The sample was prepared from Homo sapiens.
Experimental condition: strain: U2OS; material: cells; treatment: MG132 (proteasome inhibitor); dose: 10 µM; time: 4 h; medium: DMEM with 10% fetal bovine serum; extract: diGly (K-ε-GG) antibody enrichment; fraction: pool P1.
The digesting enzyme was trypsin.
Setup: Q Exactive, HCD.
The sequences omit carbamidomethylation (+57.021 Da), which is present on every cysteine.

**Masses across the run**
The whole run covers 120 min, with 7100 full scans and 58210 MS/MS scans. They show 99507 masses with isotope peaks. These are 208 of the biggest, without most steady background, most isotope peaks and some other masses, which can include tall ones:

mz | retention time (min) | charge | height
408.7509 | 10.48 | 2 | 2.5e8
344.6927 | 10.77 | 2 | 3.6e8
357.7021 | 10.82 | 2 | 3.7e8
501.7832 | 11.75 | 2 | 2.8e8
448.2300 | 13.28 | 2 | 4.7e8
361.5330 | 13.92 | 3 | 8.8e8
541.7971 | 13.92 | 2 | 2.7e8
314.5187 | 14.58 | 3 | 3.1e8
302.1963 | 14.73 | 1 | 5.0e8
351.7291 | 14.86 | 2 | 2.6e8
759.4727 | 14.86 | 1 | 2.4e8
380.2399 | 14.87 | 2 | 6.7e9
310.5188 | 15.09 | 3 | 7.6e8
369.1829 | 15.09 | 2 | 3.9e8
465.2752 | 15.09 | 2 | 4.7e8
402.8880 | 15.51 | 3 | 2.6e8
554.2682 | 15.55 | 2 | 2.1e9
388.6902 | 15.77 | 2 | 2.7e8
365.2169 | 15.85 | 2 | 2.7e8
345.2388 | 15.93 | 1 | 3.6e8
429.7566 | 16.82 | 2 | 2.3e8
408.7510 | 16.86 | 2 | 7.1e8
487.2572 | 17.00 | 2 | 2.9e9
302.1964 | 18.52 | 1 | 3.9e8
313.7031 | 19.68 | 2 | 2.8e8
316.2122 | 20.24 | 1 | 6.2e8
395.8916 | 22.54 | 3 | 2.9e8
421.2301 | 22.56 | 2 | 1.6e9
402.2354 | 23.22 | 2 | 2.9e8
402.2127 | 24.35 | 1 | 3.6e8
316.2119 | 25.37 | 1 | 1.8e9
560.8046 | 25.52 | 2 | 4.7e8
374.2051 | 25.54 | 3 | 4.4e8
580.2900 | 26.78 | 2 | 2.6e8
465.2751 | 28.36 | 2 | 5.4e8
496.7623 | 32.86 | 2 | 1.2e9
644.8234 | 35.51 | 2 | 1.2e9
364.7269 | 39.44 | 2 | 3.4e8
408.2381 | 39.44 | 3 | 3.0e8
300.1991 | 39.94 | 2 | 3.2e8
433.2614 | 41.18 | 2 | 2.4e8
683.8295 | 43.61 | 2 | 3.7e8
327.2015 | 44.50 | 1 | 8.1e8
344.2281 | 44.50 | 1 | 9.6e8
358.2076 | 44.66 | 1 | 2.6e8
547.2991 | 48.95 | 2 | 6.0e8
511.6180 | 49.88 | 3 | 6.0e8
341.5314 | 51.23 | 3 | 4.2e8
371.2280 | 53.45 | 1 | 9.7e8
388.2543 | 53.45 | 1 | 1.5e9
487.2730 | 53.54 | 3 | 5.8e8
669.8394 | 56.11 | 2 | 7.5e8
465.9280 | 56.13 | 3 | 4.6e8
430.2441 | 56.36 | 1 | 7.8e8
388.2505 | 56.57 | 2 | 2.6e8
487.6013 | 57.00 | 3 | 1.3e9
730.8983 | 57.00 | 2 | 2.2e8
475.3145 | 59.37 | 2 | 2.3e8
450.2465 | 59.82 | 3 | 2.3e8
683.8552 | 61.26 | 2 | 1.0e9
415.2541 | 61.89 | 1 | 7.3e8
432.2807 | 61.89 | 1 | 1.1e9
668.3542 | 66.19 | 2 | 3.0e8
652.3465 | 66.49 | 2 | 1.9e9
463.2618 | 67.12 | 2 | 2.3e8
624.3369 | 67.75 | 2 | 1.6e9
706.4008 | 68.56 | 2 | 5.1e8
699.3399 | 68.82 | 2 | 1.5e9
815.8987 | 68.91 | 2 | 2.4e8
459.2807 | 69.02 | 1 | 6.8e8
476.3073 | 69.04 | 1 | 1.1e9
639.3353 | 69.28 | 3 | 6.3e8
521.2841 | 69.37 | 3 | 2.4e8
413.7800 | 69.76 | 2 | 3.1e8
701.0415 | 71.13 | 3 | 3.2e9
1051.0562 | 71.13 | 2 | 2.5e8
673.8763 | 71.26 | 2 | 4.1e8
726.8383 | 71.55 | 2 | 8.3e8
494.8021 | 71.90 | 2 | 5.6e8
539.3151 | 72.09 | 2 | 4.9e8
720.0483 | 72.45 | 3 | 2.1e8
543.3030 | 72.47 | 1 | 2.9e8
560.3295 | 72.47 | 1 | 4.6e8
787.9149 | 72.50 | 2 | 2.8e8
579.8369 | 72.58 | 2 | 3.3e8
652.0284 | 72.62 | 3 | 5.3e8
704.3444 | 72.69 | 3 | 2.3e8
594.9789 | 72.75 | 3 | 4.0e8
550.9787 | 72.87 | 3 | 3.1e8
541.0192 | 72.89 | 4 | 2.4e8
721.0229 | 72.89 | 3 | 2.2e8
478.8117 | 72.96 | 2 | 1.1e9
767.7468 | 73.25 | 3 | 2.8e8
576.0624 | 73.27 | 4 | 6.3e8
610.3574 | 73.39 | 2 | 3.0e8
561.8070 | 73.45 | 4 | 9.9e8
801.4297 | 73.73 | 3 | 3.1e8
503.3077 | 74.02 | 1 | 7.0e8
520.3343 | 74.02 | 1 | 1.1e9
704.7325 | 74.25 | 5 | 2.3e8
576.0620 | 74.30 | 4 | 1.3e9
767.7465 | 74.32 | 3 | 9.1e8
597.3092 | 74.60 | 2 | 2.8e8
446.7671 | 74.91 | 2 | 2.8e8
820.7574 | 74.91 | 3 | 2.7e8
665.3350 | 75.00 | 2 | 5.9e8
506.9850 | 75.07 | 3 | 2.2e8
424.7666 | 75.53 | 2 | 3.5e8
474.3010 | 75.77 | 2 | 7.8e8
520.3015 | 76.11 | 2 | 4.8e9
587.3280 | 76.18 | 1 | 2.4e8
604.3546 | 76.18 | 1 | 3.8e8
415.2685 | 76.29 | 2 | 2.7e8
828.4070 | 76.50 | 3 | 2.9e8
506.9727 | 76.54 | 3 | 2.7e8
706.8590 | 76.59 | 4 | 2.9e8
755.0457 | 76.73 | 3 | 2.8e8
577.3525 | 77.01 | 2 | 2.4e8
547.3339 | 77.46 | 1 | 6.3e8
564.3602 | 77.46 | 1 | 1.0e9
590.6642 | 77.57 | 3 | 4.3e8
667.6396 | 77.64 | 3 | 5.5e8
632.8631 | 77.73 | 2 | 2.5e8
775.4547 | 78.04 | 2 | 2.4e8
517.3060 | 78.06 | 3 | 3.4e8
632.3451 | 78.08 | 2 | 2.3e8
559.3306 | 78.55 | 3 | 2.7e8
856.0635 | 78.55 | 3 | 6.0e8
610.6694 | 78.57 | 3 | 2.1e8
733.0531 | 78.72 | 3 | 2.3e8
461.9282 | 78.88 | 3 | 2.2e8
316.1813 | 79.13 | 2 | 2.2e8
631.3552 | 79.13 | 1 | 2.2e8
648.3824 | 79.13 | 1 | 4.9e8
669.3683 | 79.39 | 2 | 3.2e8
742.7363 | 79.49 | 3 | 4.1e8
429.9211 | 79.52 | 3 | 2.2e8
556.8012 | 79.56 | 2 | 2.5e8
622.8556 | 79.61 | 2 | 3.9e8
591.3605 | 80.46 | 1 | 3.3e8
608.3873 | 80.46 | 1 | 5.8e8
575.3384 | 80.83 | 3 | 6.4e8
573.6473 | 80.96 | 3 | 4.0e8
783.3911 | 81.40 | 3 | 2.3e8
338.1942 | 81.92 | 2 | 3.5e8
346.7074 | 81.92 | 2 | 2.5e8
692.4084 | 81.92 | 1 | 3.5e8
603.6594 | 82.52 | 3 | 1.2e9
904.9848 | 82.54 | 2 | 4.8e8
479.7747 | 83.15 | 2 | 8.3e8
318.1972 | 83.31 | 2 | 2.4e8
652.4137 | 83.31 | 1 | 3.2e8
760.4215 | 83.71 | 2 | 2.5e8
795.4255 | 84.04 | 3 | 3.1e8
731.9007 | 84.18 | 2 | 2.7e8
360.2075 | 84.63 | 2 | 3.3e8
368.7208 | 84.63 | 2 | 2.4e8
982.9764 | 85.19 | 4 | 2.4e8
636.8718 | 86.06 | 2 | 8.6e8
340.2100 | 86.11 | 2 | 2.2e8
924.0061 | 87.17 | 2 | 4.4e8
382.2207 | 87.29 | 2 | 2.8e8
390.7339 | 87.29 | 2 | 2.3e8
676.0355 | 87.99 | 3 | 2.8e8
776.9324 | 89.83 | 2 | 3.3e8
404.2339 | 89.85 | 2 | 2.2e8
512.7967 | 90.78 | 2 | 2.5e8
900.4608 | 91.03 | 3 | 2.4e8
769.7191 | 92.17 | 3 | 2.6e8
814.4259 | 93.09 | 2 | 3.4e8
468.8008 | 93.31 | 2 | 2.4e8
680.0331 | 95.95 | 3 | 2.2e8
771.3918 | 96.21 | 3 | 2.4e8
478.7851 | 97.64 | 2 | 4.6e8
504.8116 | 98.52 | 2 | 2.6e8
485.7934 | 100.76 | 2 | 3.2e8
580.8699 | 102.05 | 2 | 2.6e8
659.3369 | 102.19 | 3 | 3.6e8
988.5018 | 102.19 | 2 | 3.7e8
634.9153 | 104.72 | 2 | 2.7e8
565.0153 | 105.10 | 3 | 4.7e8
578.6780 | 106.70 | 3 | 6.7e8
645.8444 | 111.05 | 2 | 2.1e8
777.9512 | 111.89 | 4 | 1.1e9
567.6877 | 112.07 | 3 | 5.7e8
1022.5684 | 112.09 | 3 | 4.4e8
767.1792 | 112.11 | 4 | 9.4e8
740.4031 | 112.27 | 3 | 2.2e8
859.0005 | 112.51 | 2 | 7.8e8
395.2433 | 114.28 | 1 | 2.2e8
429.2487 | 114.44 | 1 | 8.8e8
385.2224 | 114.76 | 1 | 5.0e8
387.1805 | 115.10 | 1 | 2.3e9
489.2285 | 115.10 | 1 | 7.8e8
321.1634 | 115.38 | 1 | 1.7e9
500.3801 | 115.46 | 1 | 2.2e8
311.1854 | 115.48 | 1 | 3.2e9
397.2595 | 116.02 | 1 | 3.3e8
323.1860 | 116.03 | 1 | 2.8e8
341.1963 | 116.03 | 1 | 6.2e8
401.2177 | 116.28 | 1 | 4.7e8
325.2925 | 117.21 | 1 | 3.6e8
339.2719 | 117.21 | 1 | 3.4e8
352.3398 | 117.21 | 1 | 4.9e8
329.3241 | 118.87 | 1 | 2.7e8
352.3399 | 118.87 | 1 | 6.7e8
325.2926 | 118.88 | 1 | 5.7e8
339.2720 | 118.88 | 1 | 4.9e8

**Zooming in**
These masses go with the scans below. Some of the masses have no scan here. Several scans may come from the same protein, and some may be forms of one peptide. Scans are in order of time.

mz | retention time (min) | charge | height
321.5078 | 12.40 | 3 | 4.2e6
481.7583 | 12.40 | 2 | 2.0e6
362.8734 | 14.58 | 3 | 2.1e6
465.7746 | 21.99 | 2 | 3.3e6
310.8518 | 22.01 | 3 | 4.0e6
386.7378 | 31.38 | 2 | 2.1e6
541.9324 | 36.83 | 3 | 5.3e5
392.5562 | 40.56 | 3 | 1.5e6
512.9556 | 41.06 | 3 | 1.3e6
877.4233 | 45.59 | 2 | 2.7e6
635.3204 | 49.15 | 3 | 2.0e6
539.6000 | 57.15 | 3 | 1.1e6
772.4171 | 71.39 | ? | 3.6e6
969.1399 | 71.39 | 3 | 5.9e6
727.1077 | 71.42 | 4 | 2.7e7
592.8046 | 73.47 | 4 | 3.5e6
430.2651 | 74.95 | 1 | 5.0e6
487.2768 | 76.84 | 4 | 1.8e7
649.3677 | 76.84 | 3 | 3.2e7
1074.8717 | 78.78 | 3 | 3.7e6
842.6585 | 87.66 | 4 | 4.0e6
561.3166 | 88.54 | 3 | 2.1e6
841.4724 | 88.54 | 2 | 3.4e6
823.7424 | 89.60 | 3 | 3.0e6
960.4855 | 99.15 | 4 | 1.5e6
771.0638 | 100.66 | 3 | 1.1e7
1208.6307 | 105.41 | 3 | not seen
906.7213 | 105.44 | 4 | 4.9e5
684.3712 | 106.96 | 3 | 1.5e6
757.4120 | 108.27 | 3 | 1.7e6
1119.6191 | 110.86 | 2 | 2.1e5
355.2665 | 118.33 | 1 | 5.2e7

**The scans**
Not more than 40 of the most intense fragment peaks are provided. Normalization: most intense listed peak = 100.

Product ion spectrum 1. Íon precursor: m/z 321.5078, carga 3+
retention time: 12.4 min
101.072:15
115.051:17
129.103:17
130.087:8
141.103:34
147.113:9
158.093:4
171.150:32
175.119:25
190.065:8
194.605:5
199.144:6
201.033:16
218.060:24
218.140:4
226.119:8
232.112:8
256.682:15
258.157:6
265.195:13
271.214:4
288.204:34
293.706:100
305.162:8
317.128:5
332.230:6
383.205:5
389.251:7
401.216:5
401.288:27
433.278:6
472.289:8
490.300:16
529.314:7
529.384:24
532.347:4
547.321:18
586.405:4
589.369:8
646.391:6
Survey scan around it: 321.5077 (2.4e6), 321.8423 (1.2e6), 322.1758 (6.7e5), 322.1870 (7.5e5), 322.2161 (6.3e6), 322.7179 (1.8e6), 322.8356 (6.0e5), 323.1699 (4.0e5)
Fragment matches:
mz,ion
147.113,y1
389.251,y2
490.300,y3
547.321,y4
646.391,y5
218.060,b2
317.128,b3
129.103,y1-H2O
130.087,y1-NH3
472.289,y3-H2O
529.314,y4-H2O
190.065,a2
383.205,internal GTK[GG]-H2O
401.216,internal GTK[GG]
Shortlist:
  GCVVGTK[GG]K (99%)

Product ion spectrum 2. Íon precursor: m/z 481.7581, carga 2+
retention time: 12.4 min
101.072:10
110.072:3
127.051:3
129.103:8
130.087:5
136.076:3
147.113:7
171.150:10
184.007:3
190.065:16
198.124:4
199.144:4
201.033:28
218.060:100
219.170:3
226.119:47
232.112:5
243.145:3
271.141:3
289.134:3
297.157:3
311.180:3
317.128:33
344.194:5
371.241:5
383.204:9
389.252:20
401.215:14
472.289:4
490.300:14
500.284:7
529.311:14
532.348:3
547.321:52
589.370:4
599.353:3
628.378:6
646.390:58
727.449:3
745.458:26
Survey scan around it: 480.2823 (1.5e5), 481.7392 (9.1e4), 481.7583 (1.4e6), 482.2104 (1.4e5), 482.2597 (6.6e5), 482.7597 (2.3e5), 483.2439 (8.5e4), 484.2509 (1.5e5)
The same neutral mass as scan 1, in a different charge state and at about the same time. The peaks in common include that scan's b2, b3, y1, y2, y3, y4 and y5.
Fragment matches:
mz,ion
147.113,y1
389.252,y2
490.300,y3
547.321,y4
646.390,y5
745.458,y6
218.060,b2
317.128,b3
129.103,y1-H2O
130.087,y1-NH3
371.241,y2-H2O
472.289,y3-H2O
529.311,y4-H2O
628.378,y5-H2O
727.449,y6-H2O
190.065,a2
289.134,a3
171.150,internal VV-CO
199.144,internal VV
344.194,internal TK[GG]
383.204,internal GTK[GG]-H2O
401.215,internal GTK[GG]
500.284,internal VGTK[GG]
Shortlist:
  GCVVGTK[GG]K (99%)

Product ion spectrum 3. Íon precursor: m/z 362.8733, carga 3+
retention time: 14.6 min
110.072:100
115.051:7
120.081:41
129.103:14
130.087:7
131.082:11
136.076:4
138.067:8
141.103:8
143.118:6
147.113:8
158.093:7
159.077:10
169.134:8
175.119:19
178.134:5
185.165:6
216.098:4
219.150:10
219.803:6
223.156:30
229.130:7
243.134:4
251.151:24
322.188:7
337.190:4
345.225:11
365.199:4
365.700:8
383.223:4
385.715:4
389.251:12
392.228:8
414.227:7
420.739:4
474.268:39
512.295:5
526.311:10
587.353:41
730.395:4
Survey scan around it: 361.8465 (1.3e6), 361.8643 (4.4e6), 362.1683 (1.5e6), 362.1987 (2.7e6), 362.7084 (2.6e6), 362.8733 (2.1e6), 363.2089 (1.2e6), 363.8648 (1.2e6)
Fragment matches:
mz,ion
147.113,y1
389.251,y2
526.311,y3
392.228,y6++
420.739,y7++
129.103,y1-H2O
130.087,y1-NH3
383.223,y6-H2O++
219.150,a2
115.051,internal GG
131.082,internal GT-CO
159.077,internal GT
216.098,internal GGT
110.072,imm H
120.081,imm F
Shortlist:
  VFGGTVHK[GG]K (99%)

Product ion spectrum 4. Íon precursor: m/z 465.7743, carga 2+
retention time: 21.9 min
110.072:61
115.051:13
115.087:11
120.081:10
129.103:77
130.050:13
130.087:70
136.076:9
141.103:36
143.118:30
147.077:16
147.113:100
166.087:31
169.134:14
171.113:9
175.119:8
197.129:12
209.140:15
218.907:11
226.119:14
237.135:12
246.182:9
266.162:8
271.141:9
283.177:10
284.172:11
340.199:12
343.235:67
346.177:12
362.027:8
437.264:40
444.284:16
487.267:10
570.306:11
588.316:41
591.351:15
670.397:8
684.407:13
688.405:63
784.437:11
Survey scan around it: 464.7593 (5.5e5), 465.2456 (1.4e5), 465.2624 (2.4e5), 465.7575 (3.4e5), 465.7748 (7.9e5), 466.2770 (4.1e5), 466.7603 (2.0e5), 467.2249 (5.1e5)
Fragment matches:
mz,ion
147.113,y1
246.182,y2
343.235,y3
444.284,y4
591.351,y5
688.405,y6
340.199,b2
487.267,b3
588.316,b4
784.437,b6
129.103,y1-H2O
130.087,y1-NH3
670.397,y6-H2O
570.306,b4-H2O
169.134,internal PV-CO
197.129,internal PV
346.177,internal PFT
120.081,imm F
Shortlist:
  K[GG]PFTPVK (99%)

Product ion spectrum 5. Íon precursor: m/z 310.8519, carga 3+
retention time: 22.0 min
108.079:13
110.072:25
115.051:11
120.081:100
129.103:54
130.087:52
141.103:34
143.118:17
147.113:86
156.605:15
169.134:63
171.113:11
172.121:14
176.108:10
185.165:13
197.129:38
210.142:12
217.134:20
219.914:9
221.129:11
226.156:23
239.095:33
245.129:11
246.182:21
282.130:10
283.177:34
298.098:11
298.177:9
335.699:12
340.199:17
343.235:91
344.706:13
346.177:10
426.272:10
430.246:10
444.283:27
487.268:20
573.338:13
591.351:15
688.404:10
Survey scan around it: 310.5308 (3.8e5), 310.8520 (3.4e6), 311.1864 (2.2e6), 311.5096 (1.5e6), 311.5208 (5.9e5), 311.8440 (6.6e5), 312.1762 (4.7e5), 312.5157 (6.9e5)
The same neutral mass as scan 4, in a different charge state and at about the same time. Shared peaks include scan 4's b2, b3, y1, y2, y3, y4, y5 and y6.
Fragment matches:
mz,ion
147.113,y1
246.182,y2
343.235,y3
172.121,y3++
444.283,y4
591.351,y5
688.404,y6
344.706,y6++
340.199,b2
487.268,b3
129.103,y1-H2O
130.087,y1-NH3
426.272,y4-H2O
573.338,y5-H2O
335.699,y6-H2O++
169.134,internal PV-CO
197.129,internal PV
217.134,internal PF-CO
245.129,internal PF
298.177,internal TPV
346.177,internal PFT
120.081,imm F
Shortlist:
  K[GG]PFTPVK (99%)

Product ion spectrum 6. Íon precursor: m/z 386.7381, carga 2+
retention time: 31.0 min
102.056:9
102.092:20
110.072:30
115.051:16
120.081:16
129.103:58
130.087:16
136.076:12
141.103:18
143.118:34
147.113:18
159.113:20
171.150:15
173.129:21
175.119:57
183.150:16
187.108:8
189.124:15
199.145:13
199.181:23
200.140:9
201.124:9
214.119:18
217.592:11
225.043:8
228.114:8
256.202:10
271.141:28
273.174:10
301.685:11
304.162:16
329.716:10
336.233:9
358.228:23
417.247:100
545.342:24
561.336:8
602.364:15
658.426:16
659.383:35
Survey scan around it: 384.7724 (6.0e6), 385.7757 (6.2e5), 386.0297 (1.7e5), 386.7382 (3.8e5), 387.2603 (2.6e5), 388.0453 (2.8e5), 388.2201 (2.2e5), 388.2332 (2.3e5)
Fragment matches: nothing assigned
Shortlist: no confident match

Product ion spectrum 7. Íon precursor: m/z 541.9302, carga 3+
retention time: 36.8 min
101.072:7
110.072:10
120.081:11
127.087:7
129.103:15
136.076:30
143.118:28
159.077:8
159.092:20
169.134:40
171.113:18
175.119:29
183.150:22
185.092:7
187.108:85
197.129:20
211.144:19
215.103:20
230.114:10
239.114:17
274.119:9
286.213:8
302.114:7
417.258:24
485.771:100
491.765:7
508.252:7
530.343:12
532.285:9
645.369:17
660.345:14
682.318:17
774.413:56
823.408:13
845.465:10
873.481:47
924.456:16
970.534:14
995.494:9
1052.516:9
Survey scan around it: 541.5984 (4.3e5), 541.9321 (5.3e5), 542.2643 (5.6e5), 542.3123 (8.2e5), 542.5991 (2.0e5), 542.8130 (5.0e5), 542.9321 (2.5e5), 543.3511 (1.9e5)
Fragment matches:
mz,ion
175.119,y1
508.252,y4
682.318,y6
924.456,y7
995.494,y8
215.103,b2
187.108,a2
101.072,imm Q
120.081,imm F
Shortlist:
  DVSPTQAK[GG]SSAFDR via the M+1 peak (85%)

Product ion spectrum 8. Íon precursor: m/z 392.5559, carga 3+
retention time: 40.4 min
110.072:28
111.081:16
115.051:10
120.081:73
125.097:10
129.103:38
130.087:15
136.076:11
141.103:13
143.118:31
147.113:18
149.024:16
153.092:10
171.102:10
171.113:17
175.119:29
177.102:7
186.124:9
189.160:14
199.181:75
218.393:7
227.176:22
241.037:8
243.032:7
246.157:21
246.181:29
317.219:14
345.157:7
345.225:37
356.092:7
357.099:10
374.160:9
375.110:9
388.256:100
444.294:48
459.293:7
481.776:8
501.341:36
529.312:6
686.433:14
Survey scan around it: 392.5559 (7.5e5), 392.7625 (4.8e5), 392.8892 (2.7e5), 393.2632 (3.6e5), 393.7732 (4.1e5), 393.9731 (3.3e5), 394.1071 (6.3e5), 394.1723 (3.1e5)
Fragment matches:
mz,ion
175.119,y1
246.157,y2
345.225,y3
444.294,y4
686.433,y5
171.113,b2
143.118,a2
120.081,imm F
Shortlist:
  VADGFK[GG]VVAR (99%)

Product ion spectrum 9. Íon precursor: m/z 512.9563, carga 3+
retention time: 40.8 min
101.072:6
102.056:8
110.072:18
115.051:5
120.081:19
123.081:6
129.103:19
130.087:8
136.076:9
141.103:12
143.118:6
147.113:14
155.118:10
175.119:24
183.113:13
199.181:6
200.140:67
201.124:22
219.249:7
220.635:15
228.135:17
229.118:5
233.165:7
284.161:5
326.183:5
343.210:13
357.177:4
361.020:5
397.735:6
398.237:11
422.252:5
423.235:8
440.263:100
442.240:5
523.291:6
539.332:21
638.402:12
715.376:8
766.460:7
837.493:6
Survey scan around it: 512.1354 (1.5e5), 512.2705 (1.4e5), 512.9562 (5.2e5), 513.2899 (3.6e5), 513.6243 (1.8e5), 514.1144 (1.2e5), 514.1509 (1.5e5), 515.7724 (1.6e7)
Fragment matches:
mz,ion
175.119,y1
343.210,y3
440.263,y4
220.635,y4++
539.332,y5
638.402,y6
766.460,y7
837.493,y8
228.135,b2
357.177,b3
326.183,y3-NH3
422.252,y4-H2O
423.235,y4-NH3
200.140,a2
442.240,internal K[GG]AQ
101.072,imm Q
102.056,imm E
Shortlist:
  NIETK[GG]AQVVPPAR (99%)

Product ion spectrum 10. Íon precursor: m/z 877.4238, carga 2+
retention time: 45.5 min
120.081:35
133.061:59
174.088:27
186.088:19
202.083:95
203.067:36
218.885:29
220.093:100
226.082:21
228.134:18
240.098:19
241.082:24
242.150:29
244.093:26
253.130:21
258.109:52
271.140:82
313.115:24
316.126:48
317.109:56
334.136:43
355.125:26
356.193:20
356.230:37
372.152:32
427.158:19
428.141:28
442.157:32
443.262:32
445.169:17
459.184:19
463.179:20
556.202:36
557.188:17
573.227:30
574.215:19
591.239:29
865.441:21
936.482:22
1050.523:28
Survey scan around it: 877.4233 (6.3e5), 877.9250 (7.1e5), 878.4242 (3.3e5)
Fragment matches:
mz,ion
133.061,y1
220.093,y2
334.136,y3
463.179,y4
591.239,y5
356.230,b2
443.262,b3
865.441,b7
936.482,b8
1050.523,b9
202.083,y2-H2O
203.067,y2-NH3
316.126,y3-H2O
317.109,y3-NH3
445.169,y4-H2O
573.227,y5-H2O
574.215,y5-NH3
186.088,internal AN
226.082,internal EN-H2O
228.134,internal NI
240.098,internal QE-H2O
242.150,internal IQ
244.093,internal EN
258.109,internal QE
356.193,internal NIQ
372.152,internal QEN
459.184,internal QENS
120.081,imm F
Shortlist:
  LK[GG]SSTSFANIQENSN (99%)

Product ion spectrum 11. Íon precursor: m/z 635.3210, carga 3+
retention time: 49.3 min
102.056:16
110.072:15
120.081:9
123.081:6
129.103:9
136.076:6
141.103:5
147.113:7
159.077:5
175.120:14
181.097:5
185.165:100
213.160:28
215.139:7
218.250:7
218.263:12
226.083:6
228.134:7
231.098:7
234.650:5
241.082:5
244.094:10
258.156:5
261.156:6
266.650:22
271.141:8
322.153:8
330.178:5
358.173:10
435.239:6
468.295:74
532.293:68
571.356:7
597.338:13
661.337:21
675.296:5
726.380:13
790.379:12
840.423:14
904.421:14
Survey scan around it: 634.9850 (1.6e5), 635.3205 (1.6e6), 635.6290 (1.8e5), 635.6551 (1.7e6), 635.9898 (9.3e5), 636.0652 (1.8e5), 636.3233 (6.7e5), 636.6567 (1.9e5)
Fragment matches:
mz,ion
175.120,y1
322.153,y2
435.239,y3
532.293,y4
266.650,y4++
661.337,y5
790.379,y6
904.421,y7
213.160,b2
258.156,y2-CH4SO
468.295,y4-CH4SO
234.650,y4-CH4SO++
597.338,y5-CH4SO
726.380,y6-CH4SO
840.423,y7-CH4SO
185.165,a2
226.083,internal NE-H2O
228.134,internal LN
231.098,internal TE
244.094,internal NE
330.178,internal K[GG]S
358.173,internal DK[GG]
102.056,imm E
Shortlist:
  LVDK[GG]STELNEEPLM[Oxidation]R (99%)

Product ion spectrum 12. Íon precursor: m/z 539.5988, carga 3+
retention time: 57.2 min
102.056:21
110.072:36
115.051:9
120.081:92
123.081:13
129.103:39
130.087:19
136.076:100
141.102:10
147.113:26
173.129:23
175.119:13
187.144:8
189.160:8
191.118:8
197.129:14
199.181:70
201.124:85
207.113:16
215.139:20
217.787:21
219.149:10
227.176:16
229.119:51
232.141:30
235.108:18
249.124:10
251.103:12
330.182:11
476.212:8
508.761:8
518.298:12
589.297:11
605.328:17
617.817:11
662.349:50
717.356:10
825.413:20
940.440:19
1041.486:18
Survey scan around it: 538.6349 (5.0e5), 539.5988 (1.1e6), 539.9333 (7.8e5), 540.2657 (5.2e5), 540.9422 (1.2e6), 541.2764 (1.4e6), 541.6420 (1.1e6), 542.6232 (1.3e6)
Fragment matches:
mz,ion
147.113,y1
518.298,y3
605.328,y4
662.349,y5
825.413,y6
940.440,y7
1041.486,y8
229.119,b2
129.103,y1-H2O
130.087,y1-NH3
201.124,a2
187.144,internal LT-CO
197.129,internal LT-H2O
207.113,internal FS-CO
215.139,internal LT
235.108,internal FS
102.056,imm E
120.081,imm F
136.076,imm Y
Shortlist:
  VEFSLTDYGSK[GG]EK (99%)

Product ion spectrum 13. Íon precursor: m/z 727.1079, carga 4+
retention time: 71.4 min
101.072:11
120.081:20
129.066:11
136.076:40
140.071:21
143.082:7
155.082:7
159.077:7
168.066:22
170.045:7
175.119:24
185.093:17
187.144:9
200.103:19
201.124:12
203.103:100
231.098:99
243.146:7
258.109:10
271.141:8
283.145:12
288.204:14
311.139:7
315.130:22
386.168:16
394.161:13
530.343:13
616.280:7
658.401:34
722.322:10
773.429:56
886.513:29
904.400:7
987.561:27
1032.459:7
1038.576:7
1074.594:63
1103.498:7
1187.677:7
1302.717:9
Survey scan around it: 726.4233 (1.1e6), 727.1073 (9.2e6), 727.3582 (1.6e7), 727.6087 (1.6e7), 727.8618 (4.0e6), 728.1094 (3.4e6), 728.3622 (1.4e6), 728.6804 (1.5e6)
Fragment matches:
mz,ion
175.119,y1
288.204,y2
530.343,y3
658.401,y4
773.429,y5
886.513,y6
987.561,y7
1074.594,y8
1187.677,y9
1302.717,y10
231.098,b2
394.161,b3
722.322,b6-H2O
203.103,a2
129.066,internal GA
143.082,internal AA
200.103,internal AQ
201.124,internal IS
258.109,internal EQ
271.141,internal GAAA
283.145,internal YF-CO
311.139,internal YF
315.130,internal EQG
386.168,internal EQGA
101.072,imm Q
120.081,imm F
136.076,imm Y
Shortlist:
  TEYFAQHEQGAAAGAADISTLDQK[GG]LR (90%)

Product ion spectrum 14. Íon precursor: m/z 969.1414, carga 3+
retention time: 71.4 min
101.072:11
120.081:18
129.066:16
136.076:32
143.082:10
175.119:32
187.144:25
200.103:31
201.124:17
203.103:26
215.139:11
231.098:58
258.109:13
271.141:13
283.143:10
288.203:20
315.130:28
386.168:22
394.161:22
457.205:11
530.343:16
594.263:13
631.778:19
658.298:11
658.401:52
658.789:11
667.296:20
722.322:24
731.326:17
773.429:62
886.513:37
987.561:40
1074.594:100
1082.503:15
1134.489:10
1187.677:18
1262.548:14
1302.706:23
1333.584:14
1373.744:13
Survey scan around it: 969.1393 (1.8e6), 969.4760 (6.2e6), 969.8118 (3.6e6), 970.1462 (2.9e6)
Same neutral mass as scan 13, at another charge and at about the same time. Recurring here: that scan's y3, y4, y5, y6, y7, y8, y9 and y10.
Fragment matches:
mz,ion
175.119,y1
288.203,y2
530.343,y3
658.401,y4
773.429,y5
886.513,y6
987.561,y7
1074.594,y8
1187.677,y9
1302.706,y10
1373.744,y11
231.098,b2
394.161,b3
1134.489,b9
1262.548,b11
631.778,b11++
1333.584,b12
667.296,b12++
731.326,b14++
594.263,b5-H2O
722.322,b6-H2O
658.789,b12-NH3++
203.103,a2
129.066,internal GA
143.082,internal AA
187.144,internal TL-CO
200.103,internal AQ
201.124,internal IS
215.139,internal TL
258.109,internal EQ
271.141,internal GAAA
315.130,internal EQG
386.168,internal EQGA
101.072,imm Q
120.081,imm F
136.076,imm Y
Shortlist:
  TEYFAQHEQGAAAGAADISTLDQK[GG]LR (99%)

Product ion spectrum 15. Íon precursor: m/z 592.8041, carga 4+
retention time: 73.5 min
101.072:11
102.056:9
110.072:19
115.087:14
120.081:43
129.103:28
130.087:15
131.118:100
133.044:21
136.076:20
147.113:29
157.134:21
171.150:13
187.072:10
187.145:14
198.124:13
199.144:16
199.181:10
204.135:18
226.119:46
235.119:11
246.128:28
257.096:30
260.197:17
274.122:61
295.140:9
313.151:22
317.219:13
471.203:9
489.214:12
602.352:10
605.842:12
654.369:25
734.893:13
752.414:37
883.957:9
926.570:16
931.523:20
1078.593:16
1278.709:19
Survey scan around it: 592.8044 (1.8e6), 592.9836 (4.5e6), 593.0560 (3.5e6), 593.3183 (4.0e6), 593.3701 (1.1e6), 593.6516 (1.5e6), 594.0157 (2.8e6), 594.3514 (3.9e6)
Fragment matches:
mz,ion
147.113,y1
204.135,y2
317.219,y3
605.842,y9++
654.369,y10++
883.957,y14++
274.122,b2
489.214,b4
129.103,y1-H2O
130.087,y1-NH3
471.203,b4-H2O
246.128,a2
101.072,imm Q
102.056,imm E
110.072,imm H
133.044,imm C(cam)
Shortlist:
  LCQSLGELCPHLK[GG]QCILGK (90%)

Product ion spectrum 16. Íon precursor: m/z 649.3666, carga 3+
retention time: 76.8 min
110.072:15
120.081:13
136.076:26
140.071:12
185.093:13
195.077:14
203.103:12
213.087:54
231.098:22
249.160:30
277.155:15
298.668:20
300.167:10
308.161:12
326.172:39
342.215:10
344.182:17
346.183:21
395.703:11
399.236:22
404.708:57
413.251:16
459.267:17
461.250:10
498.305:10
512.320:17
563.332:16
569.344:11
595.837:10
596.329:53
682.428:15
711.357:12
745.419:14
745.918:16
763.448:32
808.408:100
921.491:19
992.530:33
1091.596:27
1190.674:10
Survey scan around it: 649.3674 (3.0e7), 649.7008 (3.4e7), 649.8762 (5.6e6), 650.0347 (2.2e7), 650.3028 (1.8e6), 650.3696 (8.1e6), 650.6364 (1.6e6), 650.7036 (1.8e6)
Fragment matches:
mz,ion
346.183,y3
459.267,y4
596.329,y5
298.668,y5++
711.357,y6
808.408,y7
404.708,y7++
921.491,y8
461.250,y8++
992.530,y9
1091.596,y10
1190.674,y11
595.837,y11++
745.419,y13++
231.098,b2
344.182,b3
395.703,y7-H2O++
213.087,b2-H2O
326.172,b3-H2O
203.103,a2
300.167,internal GK[GG]
342.215,internal K[GG]V
399.236,internal GK[GG]V
413.251,internal LGK[GG]
498.305,internal GK[GG]VV
512.320,internal LGK[GG]V
110.072,imm H
745.918,y13++ isotope
Shortlist:
  ETLLGK[GG]VVALPDHLGNR (99%)

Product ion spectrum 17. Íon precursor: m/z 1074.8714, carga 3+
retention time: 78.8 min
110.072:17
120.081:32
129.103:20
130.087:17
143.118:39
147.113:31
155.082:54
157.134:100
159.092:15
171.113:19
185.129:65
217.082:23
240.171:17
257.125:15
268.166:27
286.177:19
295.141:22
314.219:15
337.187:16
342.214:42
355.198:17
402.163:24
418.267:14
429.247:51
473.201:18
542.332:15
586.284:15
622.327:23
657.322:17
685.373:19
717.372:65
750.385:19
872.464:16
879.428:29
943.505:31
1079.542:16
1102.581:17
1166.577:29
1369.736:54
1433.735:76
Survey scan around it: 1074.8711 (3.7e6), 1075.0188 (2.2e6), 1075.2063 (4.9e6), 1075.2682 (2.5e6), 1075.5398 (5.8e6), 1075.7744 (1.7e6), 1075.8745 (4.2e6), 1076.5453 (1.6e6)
Fragment matches:
mz,ion
147.113,y1
418.267,y4
622.327,y6
750.385,y7
879.428,y8
1079.542,y10
1166.577,y11
1433.735,y14
717.372,y14++
185.129,b2
286.177,b3
586.284,b6
657.322,b7
129.103,y1-H2O
130.087,y1-NH3
1102.581,y11-CH4SO
1369.736,y14-CH4SO
685.373,y14-CH4SO++
268.166,b3-H2O
157.134,a2
143.118,internal GI-CO
155.082,internal PG
171.113,internal GI
217.082,internal TD
257.125,internal GQA
314.219,internal K[GG]V-CO
342.214,internal K[GG]V
355.198,internal PGIS
402.163,internal TDGQ
429.247,internal SK[GG]V
542.332,internal LSK[GG]V
120.081,imm F
Shortlist:
  AITDGQAGFGNDTLSK[GG]VPGISSIEQGM[Oxidation]TGLK (90%)

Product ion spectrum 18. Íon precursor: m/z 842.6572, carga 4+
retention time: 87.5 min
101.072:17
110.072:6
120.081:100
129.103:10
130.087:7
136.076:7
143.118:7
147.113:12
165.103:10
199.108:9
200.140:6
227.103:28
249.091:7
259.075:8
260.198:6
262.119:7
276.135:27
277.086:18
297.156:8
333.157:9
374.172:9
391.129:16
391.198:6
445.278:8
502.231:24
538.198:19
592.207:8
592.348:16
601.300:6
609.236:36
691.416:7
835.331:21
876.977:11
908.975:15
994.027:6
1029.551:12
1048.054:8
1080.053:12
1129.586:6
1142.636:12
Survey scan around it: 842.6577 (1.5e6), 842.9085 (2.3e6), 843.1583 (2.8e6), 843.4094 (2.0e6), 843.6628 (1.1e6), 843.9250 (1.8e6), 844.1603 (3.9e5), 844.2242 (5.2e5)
Fragment matches:
mz,ion
147.113,y1
260.198,y2
445.278,y4
592.348,y5
691.416,y6
1029.551,y9
1142.636,y10
908.975,y15++
994.027,y17++
1080.053,y19++
1129.586,y20++
277.086,b2
391.129,b3
538.198,b4
609.236,b5
835.331,b7
129.103,y1-H2O
130.087,y1-NH3
876.977,y15-CH4SO++
1048.054,y19-CH4SO++
259.075,b2-H2O
592.207,b5-NH3
249.091,a2
199.108,internal PE-CO
227.103,internal PE
262.119,internal NF
276.135,internal FQ
333.157,internal NFA
374.172,internal PEF
502.231,internal PEFQ
601.300,internal PEFQV
101.072,imm Q
110.072,imm H
120.081,imm F
Shortlist:
  M[Oxidation]ENFAPEFQVGDGIGM[Oxidation]DLK[GG]LSNHVFNALK (99%)

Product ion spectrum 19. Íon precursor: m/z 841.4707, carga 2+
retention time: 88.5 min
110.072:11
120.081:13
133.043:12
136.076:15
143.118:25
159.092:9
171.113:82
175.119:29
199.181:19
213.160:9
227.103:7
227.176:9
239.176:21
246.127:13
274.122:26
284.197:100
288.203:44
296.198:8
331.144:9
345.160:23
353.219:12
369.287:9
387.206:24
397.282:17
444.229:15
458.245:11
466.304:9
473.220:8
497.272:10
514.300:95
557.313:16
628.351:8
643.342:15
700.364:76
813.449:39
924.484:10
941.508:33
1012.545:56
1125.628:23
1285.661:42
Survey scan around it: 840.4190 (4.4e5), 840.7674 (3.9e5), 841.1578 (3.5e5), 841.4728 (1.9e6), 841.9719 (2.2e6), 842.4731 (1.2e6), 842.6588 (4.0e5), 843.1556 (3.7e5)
Fragment matches:
mz,ion
175.119,y1
288.203,y2
514.300,y4
643.342,y5
700.364,y6
813.449,y7
941.508,y8
1012.545,y9
1125.628,y10
1285.661,y11
171.113,b2
284.197,b3
397.282,b4
557.313,b5
497.272,y4-NH3
924.484,y8-NH3
143.118,a2
369.287,a4
199.181,internal LI-CO
213.160,internal VL
227.103,internal EP
227.176,internal LI
246.127,internal IC-CO
274.122,internal IC
345.160,internal CLA
387.206,internal LIC
458.245,internal ICLA
473.220,internal CLAQ
133.043,imm C(cam)
Shortlist:
  AVLICLAQLGEPELR (99%)

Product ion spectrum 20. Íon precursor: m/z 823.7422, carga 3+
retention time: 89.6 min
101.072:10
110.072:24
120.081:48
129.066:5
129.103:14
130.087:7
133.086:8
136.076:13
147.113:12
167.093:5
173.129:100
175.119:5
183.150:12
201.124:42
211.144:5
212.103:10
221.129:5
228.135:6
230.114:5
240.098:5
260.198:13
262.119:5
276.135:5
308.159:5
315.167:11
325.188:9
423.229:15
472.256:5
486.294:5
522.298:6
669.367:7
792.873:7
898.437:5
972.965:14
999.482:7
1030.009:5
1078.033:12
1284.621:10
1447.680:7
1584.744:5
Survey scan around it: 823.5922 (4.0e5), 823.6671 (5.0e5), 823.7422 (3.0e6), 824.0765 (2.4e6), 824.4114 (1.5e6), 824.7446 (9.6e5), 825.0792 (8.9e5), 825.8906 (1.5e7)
Fragment matches:
mz,ion
147.113,y1
260.198,y2
423.229,y3
522.298,y4
669.367,y5
898.437,y7
999.482,y8
1284.621,y11
1447.680,y12
1584.744,y13
792.873,y13++
972.965,y17++
1078.033,y19++
201.124,b2
315.167,b3
129.103,y1-H2O
130.087,y1-NH3
173.129,a2
183.150,internal PL-CO
211.144,internal PL
212.103,internal NP
228.135,internal IN
262.119,internal GGF
325.188,internal INP
472.256,internal PLGGF
110.072,imm H
120.081,imm F
136.076,imm Y
Shortlist:
  SINPLGGFVHYGEVTNDFVM[Dioxidation]LK (90%)

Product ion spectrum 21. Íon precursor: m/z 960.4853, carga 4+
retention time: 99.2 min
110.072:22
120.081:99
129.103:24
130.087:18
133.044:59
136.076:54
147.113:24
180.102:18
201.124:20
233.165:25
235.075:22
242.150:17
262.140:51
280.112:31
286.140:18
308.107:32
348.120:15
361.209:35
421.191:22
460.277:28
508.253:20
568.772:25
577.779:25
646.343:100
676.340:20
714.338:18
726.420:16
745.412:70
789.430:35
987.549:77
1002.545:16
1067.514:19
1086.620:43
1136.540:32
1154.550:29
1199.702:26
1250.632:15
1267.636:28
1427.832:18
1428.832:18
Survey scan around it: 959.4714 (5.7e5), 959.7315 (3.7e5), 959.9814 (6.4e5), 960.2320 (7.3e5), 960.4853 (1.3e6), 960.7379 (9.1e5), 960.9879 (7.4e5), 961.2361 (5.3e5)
Fragment matches:
mz,ion
147.113,y1
262.140,y2
361.209,y3
460.277,y4
646.343,y6
745.412,y7
987.549,y8
1086.620,y9
1199.702,y10
242.150,b2
508.253,b4
676.340,b6
789.430,b7
1067.514,b9
1154.550,b10
577.779,b10++
1267.636,b11
714.338,b12++
129.103,y1-H2O
130.087,y1-NH3
1136.540,b10-H2O
568.772,b10-H2O++
201.124,internal SI
235.075,internal M[Oxidation]S
280.112,internal CF-CO
286.140,internal VGE
308.107,internal CF
421.191,internal ICF
110.072,imm H
120.081,imm F
133.044,imm C(cam)
136.076,imm Y
Shortlist:
  IQEHPAIYDSICFIM[Oxidation]SSSTNVDLLVK[GG]VGEVVDK via the M+2 peak (95%)
  IQEHPAIYDSICFIM[Oxidation]SSSTN[Deamidated]VDLLVK[GG]VGEVVDK via the M+1 peak (5%)
Either deamidation, or the instrument picked a heavier isotope.

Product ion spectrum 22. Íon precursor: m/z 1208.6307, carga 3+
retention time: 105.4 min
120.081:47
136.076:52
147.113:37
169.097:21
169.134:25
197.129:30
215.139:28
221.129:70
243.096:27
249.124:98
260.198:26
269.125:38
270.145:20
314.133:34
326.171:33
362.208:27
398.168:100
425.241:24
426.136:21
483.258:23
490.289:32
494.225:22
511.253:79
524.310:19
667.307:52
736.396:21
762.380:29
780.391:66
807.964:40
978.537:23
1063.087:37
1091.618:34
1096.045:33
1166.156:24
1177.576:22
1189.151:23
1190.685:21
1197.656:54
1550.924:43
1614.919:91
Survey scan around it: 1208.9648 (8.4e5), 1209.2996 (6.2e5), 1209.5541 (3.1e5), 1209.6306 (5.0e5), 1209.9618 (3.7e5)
Fragment matches:
mz,ion
147.113,y1
260.198,y2
490.289,y4
736.396,y6
978.537,y7
1091.618,y8
1190.685,y9
1614.919,y13
807.964,y13++
1063.087,y18++
1197.656,y21++
249.124,b2
362.208,b3
1550.924,y13-CH4SO
1189.151,y21-NH3++
221.129,a2
169.097,internal PA
169.134,internal PV-CO
197.129,internal PV
215.139,internal IT
269.125,internal PGN
270.145,internal PAT
326.171,internal PVE
398.168,internal PGNE
425.241,internal PVEV
511.253,internal PGNEI
524.310,internal PVEVV
120.081,imm F
Shortlist:
  TFITSDFM[Oxidation]TGIPATPGNEIPVEVVLK[GG]M[Oxidation]VTEIK (90%)

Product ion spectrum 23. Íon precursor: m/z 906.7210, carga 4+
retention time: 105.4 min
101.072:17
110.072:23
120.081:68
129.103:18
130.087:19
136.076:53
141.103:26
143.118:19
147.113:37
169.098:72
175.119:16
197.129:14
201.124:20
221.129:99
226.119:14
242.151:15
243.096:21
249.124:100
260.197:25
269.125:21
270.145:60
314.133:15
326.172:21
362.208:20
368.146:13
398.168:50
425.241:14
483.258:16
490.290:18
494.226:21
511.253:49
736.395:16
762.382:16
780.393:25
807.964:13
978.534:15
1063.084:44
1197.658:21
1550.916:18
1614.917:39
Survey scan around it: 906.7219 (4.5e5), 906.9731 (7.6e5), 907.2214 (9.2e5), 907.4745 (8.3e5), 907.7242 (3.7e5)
The same neutral mass as scan 22, at another charge and at about the same time. Shared peaks include scan 22's y2, y4, y6, y7, y13, y13++, y18++ and y21++.
Fragment matches:
mz,ion
147.113,y1
260.197,y2
490.290,y4
736.395,y6
978.534,y7
1614.917,y13
807.964,y13++
1063.084,y18++
1197.658,y21++
249.124,b2
362.208,b3
129.103,y1-H2O
130.087,y1-NH3
1550.916,y13-CH4SO
221.129,a2
141.103,internal PA-CO
169.098,internal PA
197.129,internal PV
201.124,internal VT
269.125,internal PGN
270.145,internal PAT
326.172,internal PVE
398.168,internal PGNE
425.241,internal PVEV
511.253,internal PGNEI
120.081,imm F
Shortlist:
  TFITSDFM[Oxidation]TGIPATPGNEIPVEVVLK[GG]M[Oxidation]VTEIK (90%)

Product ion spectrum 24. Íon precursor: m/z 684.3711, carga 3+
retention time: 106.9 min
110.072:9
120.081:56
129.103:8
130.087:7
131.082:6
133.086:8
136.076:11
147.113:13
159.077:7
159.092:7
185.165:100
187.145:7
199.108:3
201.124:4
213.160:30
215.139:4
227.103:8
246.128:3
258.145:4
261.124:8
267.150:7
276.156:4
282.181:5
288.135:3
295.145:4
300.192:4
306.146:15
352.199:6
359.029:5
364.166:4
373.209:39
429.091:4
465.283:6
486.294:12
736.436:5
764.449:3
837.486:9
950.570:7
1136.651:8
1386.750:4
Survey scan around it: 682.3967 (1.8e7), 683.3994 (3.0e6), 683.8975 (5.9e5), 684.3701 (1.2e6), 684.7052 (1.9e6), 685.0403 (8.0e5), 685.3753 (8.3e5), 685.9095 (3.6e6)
Fragment matches:
mz,ion
147.113,y1
276.156,y2
373.209,y3
486.294,y4
736.436,y6
837.486,y7
950.570,y8
1136.651,y9
1386.750,y11
213.160,b2
300.192,b3
129.103,y1-H2O
130.087,y1-NH3
258.145,y2-H2O
282.181,b3-H2O
185.165,a2
131.082,internal SA-CO
159.077,internal SA
187.145,internal IT-CO
199.108,internal PE-CO
201.124,internal IS
215.139,internal IT
227.103,internal PE
267.150,internal FF-CO
288.135,internal SAF-H2O
295.145,internal FF
306.146,internal SAF
352.199,internal ITH
465.283,internal ITHI
110.072,imm H
120.081,imm F
136.076,imm Y
159.092,imm W
Shortlist:
  VISAFFSYWITHILPEK (99%)

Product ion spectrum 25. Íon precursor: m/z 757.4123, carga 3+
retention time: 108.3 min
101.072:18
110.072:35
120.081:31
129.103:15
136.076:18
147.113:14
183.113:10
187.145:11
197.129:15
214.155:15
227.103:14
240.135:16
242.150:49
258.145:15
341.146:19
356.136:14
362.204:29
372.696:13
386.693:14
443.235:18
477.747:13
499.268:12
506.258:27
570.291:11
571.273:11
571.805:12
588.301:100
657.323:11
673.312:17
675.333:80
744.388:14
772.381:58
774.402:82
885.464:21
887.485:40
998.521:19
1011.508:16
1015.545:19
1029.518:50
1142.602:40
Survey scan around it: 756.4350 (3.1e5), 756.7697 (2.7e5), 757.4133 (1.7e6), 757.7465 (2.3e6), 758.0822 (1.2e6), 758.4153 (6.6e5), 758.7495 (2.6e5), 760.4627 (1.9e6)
Fragment matches:
mz,ion
147.113,y1
362.204,y3
588.301,y5
675.333,y6
774.402,y7
887.485,y8
1015.545,y9
356.136,b2
673.312,b5
772.381,b6
386.693,b6++
885.464,b7
443.235,b7++
1029.518,b9
1142.602,b10
571.805,b10++
129.103,y1-H2O
570.291,y5-H2O
571.273,y5-NH3
657.323,y6-H2O
998.521,y9-NH3
499.268,y9-H2O++
477.747,b8-H2O++
1011.508,b9-H2O
506.258,b9-H2O++
744.388,a6
214.155,internal IQ-CO
227.103,internal PE
240.135,internal LSG-H2O
242.150,internal IQ
258.145,internal LSG
341.146,internal PEN
101.072,imm Q
110.072,imm H
120.081,imm F
Shortlist:
  HW[Dioxidation]LFGVLSGLIQIVSPENTK (90%)

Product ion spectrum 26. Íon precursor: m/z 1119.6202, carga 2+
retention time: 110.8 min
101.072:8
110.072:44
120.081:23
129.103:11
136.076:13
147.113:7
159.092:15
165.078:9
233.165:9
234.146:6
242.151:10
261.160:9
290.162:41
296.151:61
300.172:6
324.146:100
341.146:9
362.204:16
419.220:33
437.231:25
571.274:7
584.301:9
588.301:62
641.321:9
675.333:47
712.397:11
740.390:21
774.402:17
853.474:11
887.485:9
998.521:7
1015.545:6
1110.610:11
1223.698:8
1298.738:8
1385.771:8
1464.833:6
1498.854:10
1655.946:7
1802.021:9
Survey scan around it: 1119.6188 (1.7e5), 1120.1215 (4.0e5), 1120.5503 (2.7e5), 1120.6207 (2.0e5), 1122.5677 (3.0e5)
Against scan 25, this peptide measures about 31.99 Da lighter. Shared peaks include that scan's y1, y3, y5, y6, y7, y8 and y9. Shifted by that mass: scan 25's b2 to 324.146, b5 to 641.321, b6 to 740.390, b7 to 853.474, b10 to 1110.610.
Fragment matches:
mz,ion
147.113,y1
362.204,y3
588.301,y5
675.333,y6
774.402,y7
887.485,y8
1015.545,y9
1298.738,y12
1385.771,y13
1498.854,y14
1802.021,y17
324.146,b2
437.231,b3
584.301,b4
641.321,b5
740.390,b6
853.474,b7
1110.610,b10
1223.698,b11
1464.833,b13
129.103,y1-H2O
571.274,y5-NH3
998.521,y9-NH3
419.220,b3-H2O
296.151,a2
712.397,a6
233.165,internal LF-CO
242.151,internal IQ
261.160,internal LF
300.172,internal WL
341.146,internal PEN
101.072,imm Q
110.072,imm H
120.081,imm F
159.092,imm W
Shortlist:
  HWLFGVLSGLIQIVSPENTK (99%)

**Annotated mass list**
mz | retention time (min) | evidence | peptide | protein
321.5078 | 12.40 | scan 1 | GCVVGTK[GG]K | RPL3
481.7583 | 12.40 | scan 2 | GCVVGTK[GG]K | RPL3
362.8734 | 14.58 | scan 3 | VFGGTVHK[GG]K | GMPS
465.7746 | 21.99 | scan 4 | K[GG]PFTPVK | FARSA
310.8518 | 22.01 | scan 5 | K[GG]PFTPVK | FARSA
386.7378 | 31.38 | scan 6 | unknown | -
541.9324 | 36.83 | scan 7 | DVSPTQAK[GG]SSAFDR via the M+1 peak | COG1
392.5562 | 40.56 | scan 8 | VADGFK[GG]VVAR | GMPS
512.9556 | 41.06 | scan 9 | NIETK[GG]AQVVPPAR | COG1
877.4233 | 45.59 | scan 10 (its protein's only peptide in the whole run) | LK[GG]SSTSFANIQENSN | OSTM1 (rests on one peptide)
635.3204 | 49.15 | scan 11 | LVDK[GG]STELNEEPLM[Oxidation]R | COL6A3
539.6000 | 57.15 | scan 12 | VEFSLTDYGSK[GG]EK | COL6A3
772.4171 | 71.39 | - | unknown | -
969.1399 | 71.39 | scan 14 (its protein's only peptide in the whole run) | TEYFAQHEQGAAAGAADISTLDQK[GG]LR | HAUS7 (rests on one peptide)
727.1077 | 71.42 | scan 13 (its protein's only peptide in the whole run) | TEYFAQHEQGAAAGAADISTLDQK[GG]LR | HAUS7 (rests on one peptide)
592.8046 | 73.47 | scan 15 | LCQSLGELCPHLK[GG]QCILGK | COG1
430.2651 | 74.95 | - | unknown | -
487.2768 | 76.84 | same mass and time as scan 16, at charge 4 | ETLLGK[GG]VVALPDHLGNR | TELO2
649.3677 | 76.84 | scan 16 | ETLLGK[GG]VVALPDHLGNR | TELO2
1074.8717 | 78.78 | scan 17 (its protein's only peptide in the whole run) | AITDGQAGFGNDTLSK[GG]VPGISSIEQGM[Oxidation]TGLK | YTHDF3 (rests on one peptide)
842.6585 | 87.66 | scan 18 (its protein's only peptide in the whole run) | M[Oxidation]ENFAPEFQVGDGIGM[Oxidation]DLK[GG]LSNHVFNALK | RIOK3 (rests on one peptide)
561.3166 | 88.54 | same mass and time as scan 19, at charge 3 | AVLICLAQLGEPELR | TELO2
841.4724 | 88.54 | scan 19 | AVLICLAQLGEPELR | TELO2
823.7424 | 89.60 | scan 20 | SINPLGGFVHYGEVTNDFVM[Dioxidation]LK | RPL3
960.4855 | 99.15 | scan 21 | IQEHPAIYDSICFIM[Oxidation]SSSTNVDLLVK[GG]VGEVVDK via the M+2 peak | SAAL1
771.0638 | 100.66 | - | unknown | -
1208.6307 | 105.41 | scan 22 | TFITSDFM[Oxidation]TGIPATPGNEIPVEVVLK[GG]M[Oxidation]VTEIK | GMPS
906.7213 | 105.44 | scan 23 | TFITSDFM[Oxidation]TGIPATPGNEIPVEVVLK[GG]M[Oxidation]VTEIK | GMPS
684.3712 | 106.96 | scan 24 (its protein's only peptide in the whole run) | VISAFFSYWITHILPEK | ERICH1 (rests on one peptide)
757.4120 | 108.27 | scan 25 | HW[Dioxidation]LFGVLSGLIQIVSPENTK | SAAL1
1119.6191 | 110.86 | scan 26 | HWLFGVLSGLIQIVSPENTK | SAAL1
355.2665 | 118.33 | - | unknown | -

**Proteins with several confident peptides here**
- Scans 1, 2 and 20: 2 peptides of Large ribosomal subunit protein uL3 (RPL3, P39023). These scans cover residues 313-342 of its 403 residues.
- Scans 3, 8, 22 and 23: 3 peptides of GMP synthase [glutamine-hydrolyzing] (GMPS, P49915). These scans cover residues 113-121, 160-169 and 639-670 of its 693 residues.
- Scans 7, 9 and 15: 3 peptides of Conserved oligomeric Golgi complex subunit 1 (COG1, Q8WTW3). These scans cover residues 546-559, 617-635 and 929-941 of its 980 residues.
- Scans 11 and 12: 2 peptides of Collagen alpha-3(VI) chain (COL6A3, P12111). These scans cover residues 2685-2697 and 2797-2811 of its 3177 residues.
- Scans 16 and 19: 2 peptides of Telomere length regulation protein TEL2 homolog (TELO2, Q9Y4R8). These scans cover residues 154-170 and 363-377 of its 837 residues.
- Scans 21, 25 and 26: 2 peptides of Protein SAAL1 (SAAL1, Q96ER3). These scans cover residues 34-53 and 177-209 of its 474 residues.